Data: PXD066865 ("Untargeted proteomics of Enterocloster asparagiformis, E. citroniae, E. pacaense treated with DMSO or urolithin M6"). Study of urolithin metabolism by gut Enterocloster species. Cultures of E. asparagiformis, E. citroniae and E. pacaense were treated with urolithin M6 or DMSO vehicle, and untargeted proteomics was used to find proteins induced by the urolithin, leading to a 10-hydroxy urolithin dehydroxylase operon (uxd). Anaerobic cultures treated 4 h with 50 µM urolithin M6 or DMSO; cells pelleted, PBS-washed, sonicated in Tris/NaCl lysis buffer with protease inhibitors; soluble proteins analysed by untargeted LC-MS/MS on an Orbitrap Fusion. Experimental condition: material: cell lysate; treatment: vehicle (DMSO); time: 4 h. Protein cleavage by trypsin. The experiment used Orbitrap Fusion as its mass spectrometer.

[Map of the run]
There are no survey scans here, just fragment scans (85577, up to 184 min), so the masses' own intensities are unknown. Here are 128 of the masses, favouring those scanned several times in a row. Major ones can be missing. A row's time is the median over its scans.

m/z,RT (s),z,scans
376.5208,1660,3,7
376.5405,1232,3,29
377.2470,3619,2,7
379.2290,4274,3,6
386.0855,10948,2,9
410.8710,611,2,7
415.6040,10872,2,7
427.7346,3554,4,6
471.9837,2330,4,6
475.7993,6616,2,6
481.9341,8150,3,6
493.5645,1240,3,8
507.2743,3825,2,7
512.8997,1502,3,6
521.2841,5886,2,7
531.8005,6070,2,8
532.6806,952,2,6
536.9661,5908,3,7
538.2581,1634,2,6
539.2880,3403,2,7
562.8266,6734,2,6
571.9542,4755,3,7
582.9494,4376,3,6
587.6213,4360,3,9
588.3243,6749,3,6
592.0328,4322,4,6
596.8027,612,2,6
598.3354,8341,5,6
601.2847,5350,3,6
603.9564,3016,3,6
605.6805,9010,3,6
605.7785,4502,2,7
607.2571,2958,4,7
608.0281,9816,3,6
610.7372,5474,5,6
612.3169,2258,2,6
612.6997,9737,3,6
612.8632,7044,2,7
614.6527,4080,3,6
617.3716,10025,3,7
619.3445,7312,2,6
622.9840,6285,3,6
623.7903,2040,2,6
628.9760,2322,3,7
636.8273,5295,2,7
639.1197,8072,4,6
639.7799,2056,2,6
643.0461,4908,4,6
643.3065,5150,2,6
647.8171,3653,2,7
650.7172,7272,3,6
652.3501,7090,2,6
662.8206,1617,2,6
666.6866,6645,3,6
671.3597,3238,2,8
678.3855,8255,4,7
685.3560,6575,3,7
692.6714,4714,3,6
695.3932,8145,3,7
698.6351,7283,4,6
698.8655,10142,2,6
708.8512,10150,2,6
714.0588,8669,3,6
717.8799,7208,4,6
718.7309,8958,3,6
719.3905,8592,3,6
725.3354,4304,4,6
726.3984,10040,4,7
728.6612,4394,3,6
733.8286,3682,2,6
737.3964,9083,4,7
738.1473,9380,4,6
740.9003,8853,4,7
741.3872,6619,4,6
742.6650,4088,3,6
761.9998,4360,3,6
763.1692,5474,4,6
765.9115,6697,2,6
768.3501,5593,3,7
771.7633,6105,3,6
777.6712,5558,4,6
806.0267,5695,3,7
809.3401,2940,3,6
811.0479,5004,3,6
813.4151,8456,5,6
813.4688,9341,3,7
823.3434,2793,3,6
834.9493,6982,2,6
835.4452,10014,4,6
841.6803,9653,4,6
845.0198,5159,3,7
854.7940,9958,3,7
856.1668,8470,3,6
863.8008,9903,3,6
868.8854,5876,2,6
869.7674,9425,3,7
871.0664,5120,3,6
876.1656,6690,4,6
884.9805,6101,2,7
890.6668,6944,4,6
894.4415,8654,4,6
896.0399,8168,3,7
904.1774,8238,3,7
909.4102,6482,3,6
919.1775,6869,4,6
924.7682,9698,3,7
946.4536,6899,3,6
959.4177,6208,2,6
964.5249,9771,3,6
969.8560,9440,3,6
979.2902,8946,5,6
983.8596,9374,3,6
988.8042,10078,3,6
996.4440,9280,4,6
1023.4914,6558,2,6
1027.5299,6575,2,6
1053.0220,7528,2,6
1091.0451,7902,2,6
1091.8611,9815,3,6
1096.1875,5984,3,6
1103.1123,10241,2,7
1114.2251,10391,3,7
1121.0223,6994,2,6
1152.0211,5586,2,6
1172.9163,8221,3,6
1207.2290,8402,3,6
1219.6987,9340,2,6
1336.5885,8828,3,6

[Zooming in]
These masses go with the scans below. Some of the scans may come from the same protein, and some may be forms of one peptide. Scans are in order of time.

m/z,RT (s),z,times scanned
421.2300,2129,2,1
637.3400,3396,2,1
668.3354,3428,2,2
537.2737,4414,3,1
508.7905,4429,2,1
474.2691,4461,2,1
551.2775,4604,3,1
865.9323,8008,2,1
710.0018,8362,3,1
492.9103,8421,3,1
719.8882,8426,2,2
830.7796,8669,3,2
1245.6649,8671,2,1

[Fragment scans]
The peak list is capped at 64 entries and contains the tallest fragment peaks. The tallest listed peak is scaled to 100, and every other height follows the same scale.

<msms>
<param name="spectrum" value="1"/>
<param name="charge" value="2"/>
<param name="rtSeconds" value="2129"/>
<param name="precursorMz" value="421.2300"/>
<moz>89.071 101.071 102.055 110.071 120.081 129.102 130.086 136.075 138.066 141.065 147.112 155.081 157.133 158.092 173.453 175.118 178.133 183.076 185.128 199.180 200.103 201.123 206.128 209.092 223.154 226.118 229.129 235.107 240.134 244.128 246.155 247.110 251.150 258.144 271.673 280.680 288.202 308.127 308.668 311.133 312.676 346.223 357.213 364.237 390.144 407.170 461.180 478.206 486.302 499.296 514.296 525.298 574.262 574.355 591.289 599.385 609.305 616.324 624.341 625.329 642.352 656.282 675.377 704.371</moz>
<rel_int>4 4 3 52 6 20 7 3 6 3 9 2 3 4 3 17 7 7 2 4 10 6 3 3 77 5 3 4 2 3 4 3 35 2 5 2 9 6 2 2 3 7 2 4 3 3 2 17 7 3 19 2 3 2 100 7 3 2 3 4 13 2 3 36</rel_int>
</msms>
Annotated peaks: {"175.118": "y1 +R", "288.202": "y2 +L", "514.296": "y4 +PE", "642.352": "y5 +Q", "200.103": "b2 +AQ", "158.092": "y1-NH3", "624.341": "y5-H2O", "625.329": "y5-NH3", "312.676": "y5-H2O^2", "183.076": "b2-NH3", "311.133": "b3-NH3", "101.071": "imm Q", "102.055": "imm E"}
Top hit: AQQPELR (weak, 45%) or another sequence or form (weak, 55%)
Protein: Aspartyl/glutamyl-tRNA(Asn/Gln) amidotransferase subunit B (gatB, A0AA41FEK5, Enterocloster citroniae), if the peptide is right

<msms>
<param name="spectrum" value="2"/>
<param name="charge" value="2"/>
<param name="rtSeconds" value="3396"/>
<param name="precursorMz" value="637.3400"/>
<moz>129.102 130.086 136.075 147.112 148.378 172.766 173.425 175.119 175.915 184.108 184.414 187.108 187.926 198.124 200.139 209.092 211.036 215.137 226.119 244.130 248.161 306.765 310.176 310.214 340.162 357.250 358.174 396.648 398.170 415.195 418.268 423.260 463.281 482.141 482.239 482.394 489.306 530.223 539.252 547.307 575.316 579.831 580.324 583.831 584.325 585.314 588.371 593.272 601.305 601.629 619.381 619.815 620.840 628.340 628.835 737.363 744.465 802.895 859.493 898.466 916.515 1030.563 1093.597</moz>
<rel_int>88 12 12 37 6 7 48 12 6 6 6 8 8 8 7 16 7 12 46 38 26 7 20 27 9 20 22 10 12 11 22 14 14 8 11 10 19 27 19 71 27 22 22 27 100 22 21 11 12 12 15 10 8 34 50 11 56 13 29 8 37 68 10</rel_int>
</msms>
Annotated peaks: {"147.112": "y1 +K", "248.161": "y2 +T", "418.268": "y4 +GL", "489.306": "y5 +A", "588.371": "y6 +V", "744.465": "y8 +GV", "859.493": "y9 +N[Deamidated]", "916.515": "y10 +G", "1030.563": "y11 +N", "579.831": "y12^2 +K", "244.130": "b2 +DK", "358.174": "b3 +N", "415.195": "b4 +G", "530.223": "b5 +N[Deamidated]", "129.102": "y1-H2O", "130.086": "y1-NH3", "226.119": "b2-H2O", "340.162": "b3-H2O", "398.170": "b4-NH3", "628.340": "p-H2O^2", "628.835": "p-NH3^2"}
Top hit: DKNGN[Deamidated]GVVAGLTK (very strong, 99%)
Protein: Citrate synthase (WMQ36_18200, A0ABV1D946, Enterocloster hominis)

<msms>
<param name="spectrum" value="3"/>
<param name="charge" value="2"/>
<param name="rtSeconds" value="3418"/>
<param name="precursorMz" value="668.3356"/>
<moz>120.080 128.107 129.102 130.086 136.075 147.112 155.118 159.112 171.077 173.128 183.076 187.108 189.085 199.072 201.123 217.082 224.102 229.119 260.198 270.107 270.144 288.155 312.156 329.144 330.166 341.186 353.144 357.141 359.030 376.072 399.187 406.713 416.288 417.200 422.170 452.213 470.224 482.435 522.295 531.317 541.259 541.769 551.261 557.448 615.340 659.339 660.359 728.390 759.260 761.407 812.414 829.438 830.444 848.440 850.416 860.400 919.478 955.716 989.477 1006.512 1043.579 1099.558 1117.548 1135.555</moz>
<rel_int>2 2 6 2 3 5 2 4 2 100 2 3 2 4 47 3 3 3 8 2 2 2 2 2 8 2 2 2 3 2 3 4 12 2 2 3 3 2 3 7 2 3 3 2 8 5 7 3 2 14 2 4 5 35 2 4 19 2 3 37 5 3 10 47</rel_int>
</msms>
Annotated peaks: {"147.112": "y1 +K", "260.198": "y2 +L", "416.288": "y4 +GV", "531.317": "y5 +D", "660.359": "y6 +E", "761.407": "y7 +T", "848.440": "y8 +S", "919.478": "y9 +A", "1006.512": "y10 +S", "1135.555": "y11 +E", "201.123": "b2 +TV", "330.166": "b3 +E", "417.200": "b4 +S", "129.102": "y1-H2O", "130.086": "y1-NH3", "989.477": "y10-NH3", "1117.548": "y11-H2O", "312.156": "b3-H2O", "399.187": "b4-H2O", "470.224": "b5-H2O", "173.128": "a2", "659.339": "p-H2O^2", "199.072": "int(ES-H2O)", "217.082": "int(ES)", "229.119": "int(VE)"}
Top hit: TVESASTEDGVLK (very strong, 99%)
Protein: S-adenosylmethionine:tRNA ribosyltransferase-isomerase (queA, C0D9T2, [Clostridium] asparagiforme)

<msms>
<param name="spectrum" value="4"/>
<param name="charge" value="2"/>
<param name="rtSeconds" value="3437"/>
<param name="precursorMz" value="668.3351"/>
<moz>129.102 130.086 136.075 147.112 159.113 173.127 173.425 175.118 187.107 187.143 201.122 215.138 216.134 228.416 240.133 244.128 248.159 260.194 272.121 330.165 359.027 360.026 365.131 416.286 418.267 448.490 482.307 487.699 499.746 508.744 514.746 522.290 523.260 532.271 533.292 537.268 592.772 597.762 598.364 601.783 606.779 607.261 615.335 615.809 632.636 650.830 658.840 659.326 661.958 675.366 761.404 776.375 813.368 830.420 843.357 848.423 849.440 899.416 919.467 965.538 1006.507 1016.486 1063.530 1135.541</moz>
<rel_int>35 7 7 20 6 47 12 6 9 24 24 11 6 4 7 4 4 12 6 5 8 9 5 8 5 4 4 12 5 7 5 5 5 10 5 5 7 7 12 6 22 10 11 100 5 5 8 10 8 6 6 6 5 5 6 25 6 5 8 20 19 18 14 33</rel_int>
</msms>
Same precursor as scan 3 and at about the same time. Shared peaks include scan 3's y1, y2, y4, y7, y8, y9, y10 and y11.
Annotated peaks: {"147.112": "y1 +K", "260.194": "y2 +L", "416.286": "y4 +GV", "761.404": "y7 +TED", "848.423": "y8 +S", "919.467": "y9 +A", "1006.507": "y10 +S", "1135.541": "y11 +E", "201.122": "b2 +TV", "330.165": "b3 +E", "129.102": "y1-H2O", "130.086": "y1-NH3", "830.420": "y8-H2O", "173.127": "a2", "659.326": "p-H2O^2", "272.121": "int(DGV)"}
Top hit: TVESASTEDGVLK (very strong, 99%)
Protein: S-adenosylmethionine:tRNA ribosyltransferase-isomerase (queA, C0D9T2, [Clostridium] asparagiforme)

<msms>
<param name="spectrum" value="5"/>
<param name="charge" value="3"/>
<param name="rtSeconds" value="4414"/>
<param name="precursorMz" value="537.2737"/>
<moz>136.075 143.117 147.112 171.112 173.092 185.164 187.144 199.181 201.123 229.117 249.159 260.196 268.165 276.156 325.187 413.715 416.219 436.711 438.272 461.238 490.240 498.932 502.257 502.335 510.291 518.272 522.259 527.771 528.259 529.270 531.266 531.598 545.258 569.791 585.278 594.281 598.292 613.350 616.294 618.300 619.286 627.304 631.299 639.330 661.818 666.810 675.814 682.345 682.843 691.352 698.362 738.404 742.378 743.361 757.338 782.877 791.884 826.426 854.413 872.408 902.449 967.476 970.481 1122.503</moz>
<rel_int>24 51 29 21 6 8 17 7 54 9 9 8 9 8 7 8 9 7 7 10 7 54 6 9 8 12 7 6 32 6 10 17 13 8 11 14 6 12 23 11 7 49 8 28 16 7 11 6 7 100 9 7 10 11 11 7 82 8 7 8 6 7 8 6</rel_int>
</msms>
Annotated peaks: {"147.112": "y1 +K", "260.196": "y2 +L", "510.291": "y4 +SY", "639.330": "y5 +E", "738.404": "y6 +V", "569.791": "y9^2 +RDE", "627.304": "y10^2 +D", "691.352": "y11^2 +K", "461.238": "y11^3", "498.932": "y12^3 +L", "229.117": "b2 +DL", "743.361": "b6", "872.408": "b7 +E", "436.711": "b7^2", "594.281": "b10^2 +VES", "675.814": "b11^2 +Y", "618.300": "y10-H2O^2", "682.345": "y11-H2O^2", "682.843": "y11-NH3^2", "585.278": "b10-H2O^2", "666.810": "b11-H2O^2", "201.123": "a2", "531.266": "p-H2O^3", "531.598": "p-NH3^3", "136.075": "imm Y"}
Top hit: DLKDRDEVESYLK (very strong, 99%)
Protein: a variant or close relative of Citrate synthase (WMQ36_18200, A0ABV1D946, Enterocloster hominis)

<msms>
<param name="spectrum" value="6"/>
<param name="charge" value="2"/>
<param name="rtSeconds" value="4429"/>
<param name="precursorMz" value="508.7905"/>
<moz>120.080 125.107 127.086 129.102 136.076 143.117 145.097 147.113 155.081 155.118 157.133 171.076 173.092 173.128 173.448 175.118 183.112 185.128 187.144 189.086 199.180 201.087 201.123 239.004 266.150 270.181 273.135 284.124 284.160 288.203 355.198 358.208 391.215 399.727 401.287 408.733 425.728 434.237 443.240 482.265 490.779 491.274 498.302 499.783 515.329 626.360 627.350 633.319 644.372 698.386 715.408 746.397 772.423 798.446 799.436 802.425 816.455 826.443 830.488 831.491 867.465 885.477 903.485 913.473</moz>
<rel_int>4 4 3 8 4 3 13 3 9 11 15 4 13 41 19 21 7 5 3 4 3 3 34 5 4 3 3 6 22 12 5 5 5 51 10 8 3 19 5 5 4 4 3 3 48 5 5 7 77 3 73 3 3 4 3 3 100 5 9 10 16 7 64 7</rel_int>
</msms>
Annotated peaks: {"175.118": "y1 +R", "288.203": "y2 +L", "401.287": "y3 +L", "515.329": "y4 +N", "644.372": "y5 +E", "715.408": "y6 +A", "358.208": "y6^2", "816.455": "y7 +T", "408.733": "y7^2", "903.485": "y8 +S", "201.123": "b2 +LS", "498.302": "y4-NH3", "626.360": "y5-H2O", "627.350": "y5-NH3", "698.386": "y6-NH3", "798.446": "y7-H2O", "799.436": "y7-NH3", "399.727": "y7-H2O^2", "885.477": "y8-H2O", "443.240": "y8-H2O^2", "183.112": "b2-H2O", "284.160": "b3-H2O", "355.198": "b4-H2O", "173.128": "a2", "499.783": "p-H2O^2", "145.097": "int(TA-CO)", "155.081": "int(TA-H2O)", "171.076": "int(ST-H2O)", "173.092": "int(TA)", "189.086": "int(ST)", "201.087": "int(AE)"}
Top hit: LSTAENLLR (very strong, 99%)
Protein: Citrate synthase (WMQ36_18200, A0ABV1D946, Enterocloster hominis)

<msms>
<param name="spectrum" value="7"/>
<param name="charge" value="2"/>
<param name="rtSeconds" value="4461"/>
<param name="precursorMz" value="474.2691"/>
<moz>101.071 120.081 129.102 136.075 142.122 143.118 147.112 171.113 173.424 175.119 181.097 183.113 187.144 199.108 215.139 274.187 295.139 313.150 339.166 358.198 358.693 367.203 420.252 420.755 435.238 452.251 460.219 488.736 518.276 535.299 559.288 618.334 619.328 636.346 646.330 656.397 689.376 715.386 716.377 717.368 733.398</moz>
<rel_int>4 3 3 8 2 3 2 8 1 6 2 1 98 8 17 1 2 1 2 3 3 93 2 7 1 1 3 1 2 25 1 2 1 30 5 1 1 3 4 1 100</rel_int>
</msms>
Annotated peaks: {"175.119": "y1 +R", "274.187": "y2 +V", "535.299": "y4 +NF", "636.346": "y5 +T", "733.398": "y6 +P", "367.203": "y6^2", "215.139": "b2 +TL", "518.276": "y4-NH3", "618.334": "y5-H2O", "715.386": "y6-H2O", "716.377": "y6-NH3", "358.198": "y6-H2O^2", "358.693": "y6-NH3^2", "187.144": "a2", "171.113": "int(PT-CO)", "181.097": "int(PT-H2O)", "199.108": "int(PT)", "295.139": "int(PTN-H2O)", "313.150": "int(PTN)", "460.219": "int(PTNF)", "559.288": "int(PTNFV)", "120.081": "imm F"}
Top hit: TLPTNFVR (very strong, 99%)
Protein: Citrate synthase (WMQ36_18200, A0ABV1D946, Enterocloster hominis)

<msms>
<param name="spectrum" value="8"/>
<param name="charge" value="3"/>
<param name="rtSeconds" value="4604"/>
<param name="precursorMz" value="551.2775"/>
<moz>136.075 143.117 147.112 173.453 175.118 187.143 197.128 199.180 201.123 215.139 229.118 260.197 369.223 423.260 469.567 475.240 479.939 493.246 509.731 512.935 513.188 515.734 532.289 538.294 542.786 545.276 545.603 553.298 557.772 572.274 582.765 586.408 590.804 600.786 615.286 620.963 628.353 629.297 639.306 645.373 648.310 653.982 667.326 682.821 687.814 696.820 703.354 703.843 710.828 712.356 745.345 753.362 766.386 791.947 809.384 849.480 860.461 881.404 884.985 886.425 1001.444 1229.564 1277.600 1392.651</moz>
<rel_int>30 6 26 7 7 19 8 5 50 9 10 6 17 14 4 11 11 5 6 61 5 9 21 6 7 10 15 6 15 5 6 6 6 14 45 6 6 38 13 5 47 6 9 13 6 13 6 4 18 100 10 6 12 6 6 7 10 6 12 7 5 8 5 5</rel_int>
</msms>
Annotated peaks: {"147.112": "y1 +K", "260.197": "y2 +L", "423.260": "y3 +Y", "538.294": "y4 +D", "667.326": "y5 +E", "766.386": "y6 +V", "590.804": "y9^2 +REE", "648.310": "y10^2 +D", "712.356": "y11^2 +K", "475.240": "y11^3", "512.935": "y12^3 +L", "229.118": "b2 +DL", "628.353": "b5 +KDR", "886.425": "b7 +EE", "493.246": "b8^2 +V", "557.772": "b9^2 +E", "1229.564": "b10 +D", "615.286": "b10^2", "1392.651": "b11 +Y", "696.820": "b11^2", "753.362": "b12^2 +L", "1277.600": "y10-H2O", "639.306": "y10-H2O^2", "703.354": "y11-H2O^2", "703.843": "y11-NH3^2", "687.814": "b11-H2O^2", "201.123": "a2", "545.276": "p-H2O^3", "545.603": "p-NH3^3", "136.075": "imm Y"}
Top hit: DLKDREEVEDYLK (very strong, 99%)
Protein: Citrate synthase (WMQ36_18200, A0ABV1D946, Enterocloster hominis)

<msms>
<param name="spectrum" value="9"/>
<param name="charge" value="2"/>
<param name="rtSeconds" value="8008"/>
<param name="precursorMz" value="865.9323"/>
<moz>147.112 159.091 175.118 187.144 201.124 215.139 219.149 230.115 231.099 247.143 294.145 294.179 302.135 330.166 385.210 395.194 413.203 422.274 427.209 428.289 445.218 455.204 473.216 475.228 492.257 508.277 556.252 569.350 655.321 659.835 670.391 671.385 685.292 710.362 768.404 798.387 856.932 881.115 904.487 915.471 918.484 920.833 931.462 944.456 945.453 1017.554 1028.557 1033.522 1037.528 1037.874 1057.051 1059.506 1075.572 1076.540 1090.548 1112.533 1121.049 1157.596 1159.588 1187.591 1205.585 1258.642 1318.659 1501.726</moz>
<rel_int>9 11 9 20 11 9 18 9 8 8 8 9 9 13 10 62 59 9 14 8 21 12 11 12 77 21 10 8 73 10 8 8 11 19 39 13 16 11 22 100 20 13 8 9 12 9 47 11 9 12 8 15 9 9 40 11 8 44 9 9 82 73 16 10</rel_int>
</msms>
Annotated peaks: {"175.118": "y1 +R", "492.257": "y4 +PGY", "655.321": "y5 +Y", "768.404": "y6 +I", "915.471": "y7 +F", "1028.557": "y8 +I", "1157.596": "y9 +E", "1258.642": "y10 +T", "230.115": "b3 +AGT", "473.216": "b5 +GW", "1076.540": "b10", "475.228": "y4-NH3", "455.204": "b5-H2O", "556.252": "b6-H2O", "685.292": "b7-H2O", "798.387": "b8-H2O", "945.453": "b9-H2O", "1318.659": "b12-H2O", "445.218": "a5", "856.932": "p-H2O^2", "231.099": "int(TE)", "159.091": "imm W"}
Top hit: AGTGWTEIFIYPGYR (very strong, 99%)
Protein: S-adenosylmethionine:tRNA ribosyltransferase-isomerase (queA, C0D9T2, [Clostridium] asparagiforme)

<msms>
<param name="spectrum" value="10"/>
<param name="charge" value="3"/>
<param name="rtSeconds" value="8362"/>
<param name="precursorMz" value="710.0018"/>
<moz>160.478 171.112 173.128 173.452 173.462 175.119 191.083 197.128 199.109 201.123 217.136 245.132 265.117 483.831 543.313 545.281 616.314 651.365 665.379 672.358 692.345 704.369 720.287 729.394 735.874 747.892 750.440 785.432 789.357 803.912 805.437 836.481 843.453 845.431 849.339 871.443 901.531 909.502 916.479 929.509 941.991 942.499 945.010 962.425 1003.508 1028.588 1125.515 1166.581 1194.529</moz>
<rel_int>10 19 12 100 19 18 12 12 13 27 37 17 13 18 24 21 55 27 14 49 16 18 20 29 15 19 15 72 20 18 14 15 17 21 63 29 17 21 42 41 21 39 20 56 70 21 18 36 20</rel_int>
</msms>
Annotated peaks: {"543.313": "y5", "672.358": "y6 +E", "785.432": "y7 +I", "916.479": "y8 +M", "1003.508": "y9 +S", "1166.581": "y10 +Y", "720.287": "b6", "849.339": "b7 +E", "962.425": "b8 +L", "1194.529": "b10-H2O"}
Top hit: GREDDFELYSMIEELGPK (strong, 90%)
Protein: Citrate synthase (WMQ36_18200, A0ABV1D946, Enterocloster hominis)

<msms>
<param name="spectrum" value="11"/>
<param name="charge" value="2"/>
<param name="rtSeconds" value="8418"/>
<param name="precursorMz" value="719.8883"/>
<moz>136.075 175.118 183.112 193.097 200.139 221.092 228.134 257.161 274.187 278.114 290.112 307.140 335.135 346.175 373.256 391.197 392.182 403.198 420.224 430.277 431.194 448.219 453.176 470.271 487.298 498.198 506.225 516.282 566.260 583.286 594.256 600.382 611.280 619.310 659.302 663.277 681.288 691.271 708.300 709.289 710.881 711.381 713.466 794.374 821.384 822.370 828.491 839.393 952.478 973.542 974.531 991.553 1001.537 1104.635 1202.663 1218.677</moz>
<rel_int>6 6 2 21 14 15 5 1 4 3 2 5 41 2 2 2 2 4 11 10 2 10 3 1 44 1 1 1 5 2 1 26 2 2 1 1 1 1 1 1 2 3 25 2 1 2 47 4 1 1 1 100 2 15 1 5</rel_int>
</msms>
Annotated peaks: {"175.118": "y1 +R", "274.187": "y2 +V", "373.256": "y3 +V", "430.277": "y4 +G", "487.298": "y5 +G", "600.382": "y6 +I", "713.466": "y7 +L", "828.491": "y8 +D", "991.553": "y9 +Y", "1104.635": "y10 +I", "1218.677": "y11 +N", "221.092": "b2 +GY", "335.135": "b3 +N", "448.219": "b4 +I", "611.280": "b5 +Y", "839.393": "b7 +DL", "952.478": "b8 +I", "257.161": "y2-NH3", "470.271": "y5-NH3", "973.542": "y9-H2O", "974.531": "y9-NH3", "431.194": "b4-NH3", "594.256": "b5-NH3", "708.300": "b6-H2O", "821.384": "b7-H2O", "822.370": "b7-NH3", "193.097": "a2", "307.140": "a3", "420.224": "a4", "583.286": "a5", "710.881": "p-H2O^2", "200.139": "int(NI-CO)", "228.134": "int(NI)", "278.114": "int(YN)", "391.197": "int(YNI)", "392.182": "int(IYD)", "506.225": "int(NIYD)", "136.075": "imm Y"}
Top hit: GYNIYDLIGGVVR (very strong, 99%)
Protein: Citrate synthase (WMQ36_18200, A0ABV1D946, Enterocloster hominis)

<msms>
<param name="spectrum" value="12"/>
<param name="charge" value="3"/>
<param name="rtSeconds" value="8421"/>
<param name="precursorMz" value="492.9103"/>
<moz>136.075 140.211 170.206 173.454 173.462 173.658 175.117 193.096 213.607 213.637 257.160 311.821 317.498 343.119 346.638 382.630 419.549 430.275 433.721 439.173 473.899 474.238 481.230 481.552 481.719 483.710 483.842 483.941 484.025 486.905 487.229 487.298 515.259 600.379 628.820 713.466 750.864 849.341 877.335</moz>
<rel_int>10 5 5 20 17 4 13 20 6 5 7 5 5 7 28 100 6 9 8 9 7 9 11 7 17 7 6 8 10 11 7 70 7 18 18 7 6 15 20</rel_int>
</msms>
Relative to scan 11, the neutral mass is about 37.95 Da heavier. Shared peaks include that scan's y1, y4, y5, y6 and y7. Shifted by that mass: scan 11's b7 to 877.335.
Annotated peaks: {"175.117": "y1 +R", "430.275": "y4 +GVV", "487.298": "y5 +G", "600.379": "y6 +I", "713.466": "y7 +L", "433.721": "y8^2 +D[Cation:Ca]", "515.259": "y9^2 +Y", "628.820": "y11^2 +NI", "419.549": "y11^3", "473.899": "y12^3 +Y", "877.335": "b7", "257.160": "y2-NH3", "193.096": "a2", "849.341": "a7", "486.905": "p-H2O^3", "487.229": "p-NH3^3", "136.075": "imm Y", "474.238": "y12^3 isotope"}
Top hit: GYNIYDLIGGVVR + a calcium ion in place of two protons (+37.947 Da) (site open) (strong, 90%)
Protein: Citrate synthase (WMQ36_18200, A0ABV1D946, Enterocloster hominis)

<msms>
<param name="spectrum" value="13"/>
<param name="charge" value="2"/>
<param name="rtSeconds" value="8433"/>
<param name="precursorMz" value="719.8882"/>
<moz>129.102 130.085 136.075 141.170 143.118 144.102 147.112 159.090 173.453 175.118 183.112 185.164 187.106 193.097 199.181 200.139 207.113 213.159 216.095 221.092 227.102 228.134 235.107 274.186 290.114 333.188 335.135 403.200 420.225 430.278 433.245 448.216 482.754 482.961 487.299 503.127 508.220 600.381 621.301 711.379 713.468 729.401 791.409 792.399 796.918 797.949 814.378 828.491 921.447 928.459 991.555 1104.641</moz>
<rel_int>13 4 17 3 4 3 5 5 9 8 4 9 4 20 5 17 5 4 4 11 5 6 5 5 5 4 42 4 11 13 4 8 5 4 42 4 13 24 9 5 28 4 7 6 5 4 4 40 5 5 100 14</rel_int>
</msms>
Same precursor as scan 11 and at about the same time. Recurring here: scan 11's y2, y4, y5, y6, y7, y8, y9 and y10.
Annotated peaks: {"175.118": "y1 +R", "274.186": "y2 +V", "430.278": "y4 +GV", "487.299": "y5 +G", "600.381": "y6 +I", "713.468": "y7 +L", "828.491": "y8 +D", "991.555": "y9 +Y", "1104.641": "y10 +I", "221.092": "b2 +GY", "335.135": "b3 +N", "448.216": "b4 +I", "193.097": "a2", "420.225": "a4", "711.379": "p-NH3^2", "200.139": "int(NI-CO)", "228.134": "int(NI)", "136.075": "imm Y"}
Top hit: GYNIYDLIGGVVR (very strong, 99%)
Protein: Citrate synthase (WMQ36_18200, A0ABV1D946, Enterocloster hominis)

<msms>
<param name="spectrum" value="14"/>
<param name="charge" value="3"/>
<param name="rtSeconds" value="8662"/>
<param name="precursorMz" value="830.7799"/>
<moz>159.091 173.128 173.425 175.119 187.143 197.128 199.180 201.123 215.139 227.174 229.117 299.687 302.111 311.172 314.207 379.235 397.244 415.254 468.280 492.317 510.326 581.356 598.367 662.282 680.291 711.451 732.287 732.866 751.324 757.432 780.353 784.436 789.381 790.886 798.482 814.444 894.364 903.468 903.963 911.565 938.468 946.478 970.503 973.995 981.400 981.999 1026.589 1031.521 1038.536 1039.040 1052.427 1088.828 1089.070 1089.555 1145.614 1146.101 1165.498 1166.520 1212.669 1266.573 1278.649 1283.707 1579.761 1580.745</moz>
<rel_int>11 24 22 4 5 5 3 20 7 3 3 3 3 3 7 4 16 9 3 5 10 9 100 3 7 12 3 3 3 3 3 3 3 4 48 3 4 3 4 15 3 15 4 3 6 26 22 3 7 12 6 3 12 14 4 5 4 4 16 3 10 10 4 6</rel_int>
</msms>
Annotated peaks: {"175.119": "y1 +R", "598.367": "y5", "299.687": "y5^2", "711.451": "y6 +I", "798.482": "y7 +S", "911.565": "y8 +I", "1026.589": "y9 +D", "1212.669": "y10 +W", "1283.707": "y11 +A", "946.478": "y16^2", "981.999": "y17^2 +A", "1038.536": "y18^2 +L", "1089.070": "y19^2 +T", "1145.614": "y20^2 +L", "201.123": "b2 +SI", "314.207": "b3 +L", "415.254": "b4 +T", "1278.649": "b12", "732.866": "b13^2 +W", "1579.761": "b14 +D", "397.244": "b4-H2O", "510.326": "b5-H2O", "938.468": "b17-NH3^2", "173.128": "a2", "187.143": "int(LT-CO)", "197.128": "int(LT-H2O)", "199.180": "int(IL-CO)", "215.139": "int(LT)", "227.174": "int(IL)", "229.117": "int(DI)", "302.111": "int(WD)", "311.172": "int(PNV)", "159.091": "imm W", "1039.040": "y18^2 isotope"}
Top hit: SILTLASYDDKAWDISIPNVLR (very strong, 99%)
Protein: Citrate synthase (WMQ36_18200, A0ABV1D946, Enterocloster hominis)

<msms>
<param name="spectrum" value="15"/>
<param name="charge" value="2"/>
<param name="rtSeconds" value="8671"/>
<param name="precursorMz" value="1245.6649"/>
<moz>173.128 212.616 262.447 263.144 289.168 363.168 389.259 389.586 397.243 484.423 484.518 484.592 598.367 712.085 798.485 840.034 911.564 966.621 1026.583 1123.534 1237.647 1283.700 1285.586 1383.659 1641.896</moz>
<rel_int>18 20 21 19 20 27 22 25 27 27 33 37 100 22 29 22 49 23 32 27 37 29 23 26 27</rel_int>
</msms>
The same neutral mass as scan 14, at another charge and at about the same time. The peaks in common include scan 14's y5, y7, y8, y9 and y11.
Annotated peaks: {"598.367": "y5", "798.485": "y7 +SI", "911.564": "y8 +I", "1026.583": "y9 +D", "1283.700": "y11 +AW", "397.243": "b4-H2O", "173.128": "a2"}
Top hit: SILTLASYDDKAWDISIPNVLR (weak, 60%) or another sequence or form (weak, 40%)
Protein: Citrate synthase (WMQ36_18200, A0ABV1D946, Enterocloster hominis), if the peptide is right

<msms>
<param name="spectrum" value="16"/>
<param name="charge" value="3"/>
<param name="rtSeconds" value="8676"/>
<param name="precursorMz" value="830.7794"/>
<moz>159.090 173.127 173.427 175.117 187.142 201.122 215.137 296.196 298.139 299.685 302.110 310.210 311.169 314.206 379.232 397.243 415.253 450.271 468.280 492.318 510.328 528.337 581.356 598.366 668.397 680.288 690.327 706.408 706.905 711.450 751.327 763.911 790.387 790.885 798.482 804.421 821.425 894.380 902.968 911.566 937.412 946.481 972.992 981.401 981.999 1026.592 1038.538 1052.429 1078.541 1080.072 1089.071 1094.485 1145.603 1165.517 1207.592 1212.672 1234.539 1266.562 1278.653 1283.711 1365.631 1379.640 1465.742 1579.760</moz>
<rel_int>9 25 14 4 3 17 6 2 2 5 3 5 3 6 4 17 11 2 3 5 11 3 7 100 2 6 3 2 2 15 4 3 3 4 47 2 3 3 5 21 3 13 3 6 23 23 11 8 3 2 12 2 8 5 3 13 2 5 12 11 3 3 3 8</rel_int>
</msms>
Same precursor as scan 14 and at about the same time. Recurring here: that scan's y9, y10, y11, y16^2, y17^2, y18^2, y19^2 and y20^2.
Annotated peaks: {"175.117": "y1 +R", "598.366": "y5", "299.685": "y5^2", "711.450": "y6 +I", "798.482": "y7 +S", "911.566": "y8 +I", "1026.592": "y9 +D", "1212.672": "y10 +W", "1283.711": "y11 +A", "706.408": "y12^2 +K", "763.911": "y13^2 +D", "821.425": "y14^2 +D", "902.968": "y15^2 +Y", "946.481": "y16^2 +S", "981.999": "y17^2 +A", "1038.538": "y18^2 +L", "1089.071": "y19^2 +T", "1145.603": "y20^2 +L", "201.122": "b2 +SI", "314.206": "b3 +L", "415.253": "b4 +T", "528.337": "b5 +L", "1278.653": "b12", "1579.760": "b14 +WD", "790.387": "b14^2", "972.992": "y17-H2O^2", "1080.072": "y19-H2O^2", "296.196": "b3-H2O", "397.243": "b4-H2O", "510.328": "b5-H2O", "581.356": "b6-H2O", "668.397": "b7-H2O", "173.127": "a2", "187.142": "int(LT-CO)", "215.137": "int(LT)", "302.110": "int(WD)", "311.169": "int(PNV)", "159.090": "imm W", "706.905": "y12^2 isotope", "790.885": "b14^2 isotope"}
Top hit: SILTLASYDDKAWDISIPNVLR (very strong, 99%)
Protein: Citrate synthase (WMQ36_18200, A0ABV1D946, Enterocloster hominis)

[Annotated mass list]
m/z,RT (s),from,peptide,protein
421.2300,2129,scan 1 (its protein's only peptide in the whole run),AQQPELR (only a guess),"gatB, if the peptide is right (rests on one peptide)"
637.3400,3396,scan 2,DKNGN[Deamidated]GVVAGLTK,Citrate synthase (A0ABV1D946)
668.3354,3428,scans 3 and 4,TVESASTEDGVLK,queA
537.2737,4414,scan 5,DLKDRDEVESYLK,a variant or close relative of Citrate synthase (A0ABV1D946)
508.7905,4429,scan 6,LSTAENLLR,Citrate synthase (A0ABV1D946)
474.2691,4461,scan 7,TLPTNFVR,Citrate synthase (A0ABV1D946)
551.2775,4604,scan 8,DLKDREEVEDYLK,Citrate synthase (A0ABV1D946)
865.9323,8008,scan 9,AGTGWTEIFIYPGYR,queA
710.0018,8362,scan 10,GREDDFELYSMIEELGPK,Citrate synthase (A0ABV1D946)
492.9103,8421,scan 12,GYNIYDLIGGVVR with a calcium ion in place of two protons (+37.947 Da) (unlocalised),Citrate synthase (A0ABV1D946)
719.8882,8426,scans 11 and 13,GYNIYDLIGGVVR,Citrate synthase (A0ABV1D946)
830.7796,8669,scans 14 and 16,SILTLASYDDKAWDISIPNVLR,Citrate synthase (A0ABV1D946)
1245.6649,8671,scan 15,SILTLASYDDKAWDISIPNVLR (uncertain),"Citrate synthase (A0ABV1D946), if the peptide is right"

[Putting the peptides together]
- Scans 2, 5, 6, 7, 8, 10, 11, 12, 13, 14 and 16: 8 peptides of Citrate synthase (WMQ36_18200, A0ABV1D946, Enterocloster hominis) or of its close relatives. Scan 15 may belong here too.
- Scans 3, 4 and 9: 2 peptides of S-adenosylmethionine:tRNA ribosyltransferase-isomerase (queA, C0D9T2, [Clostridium] asparagiforme). These scans cover residues 223-250 of its 318 residues.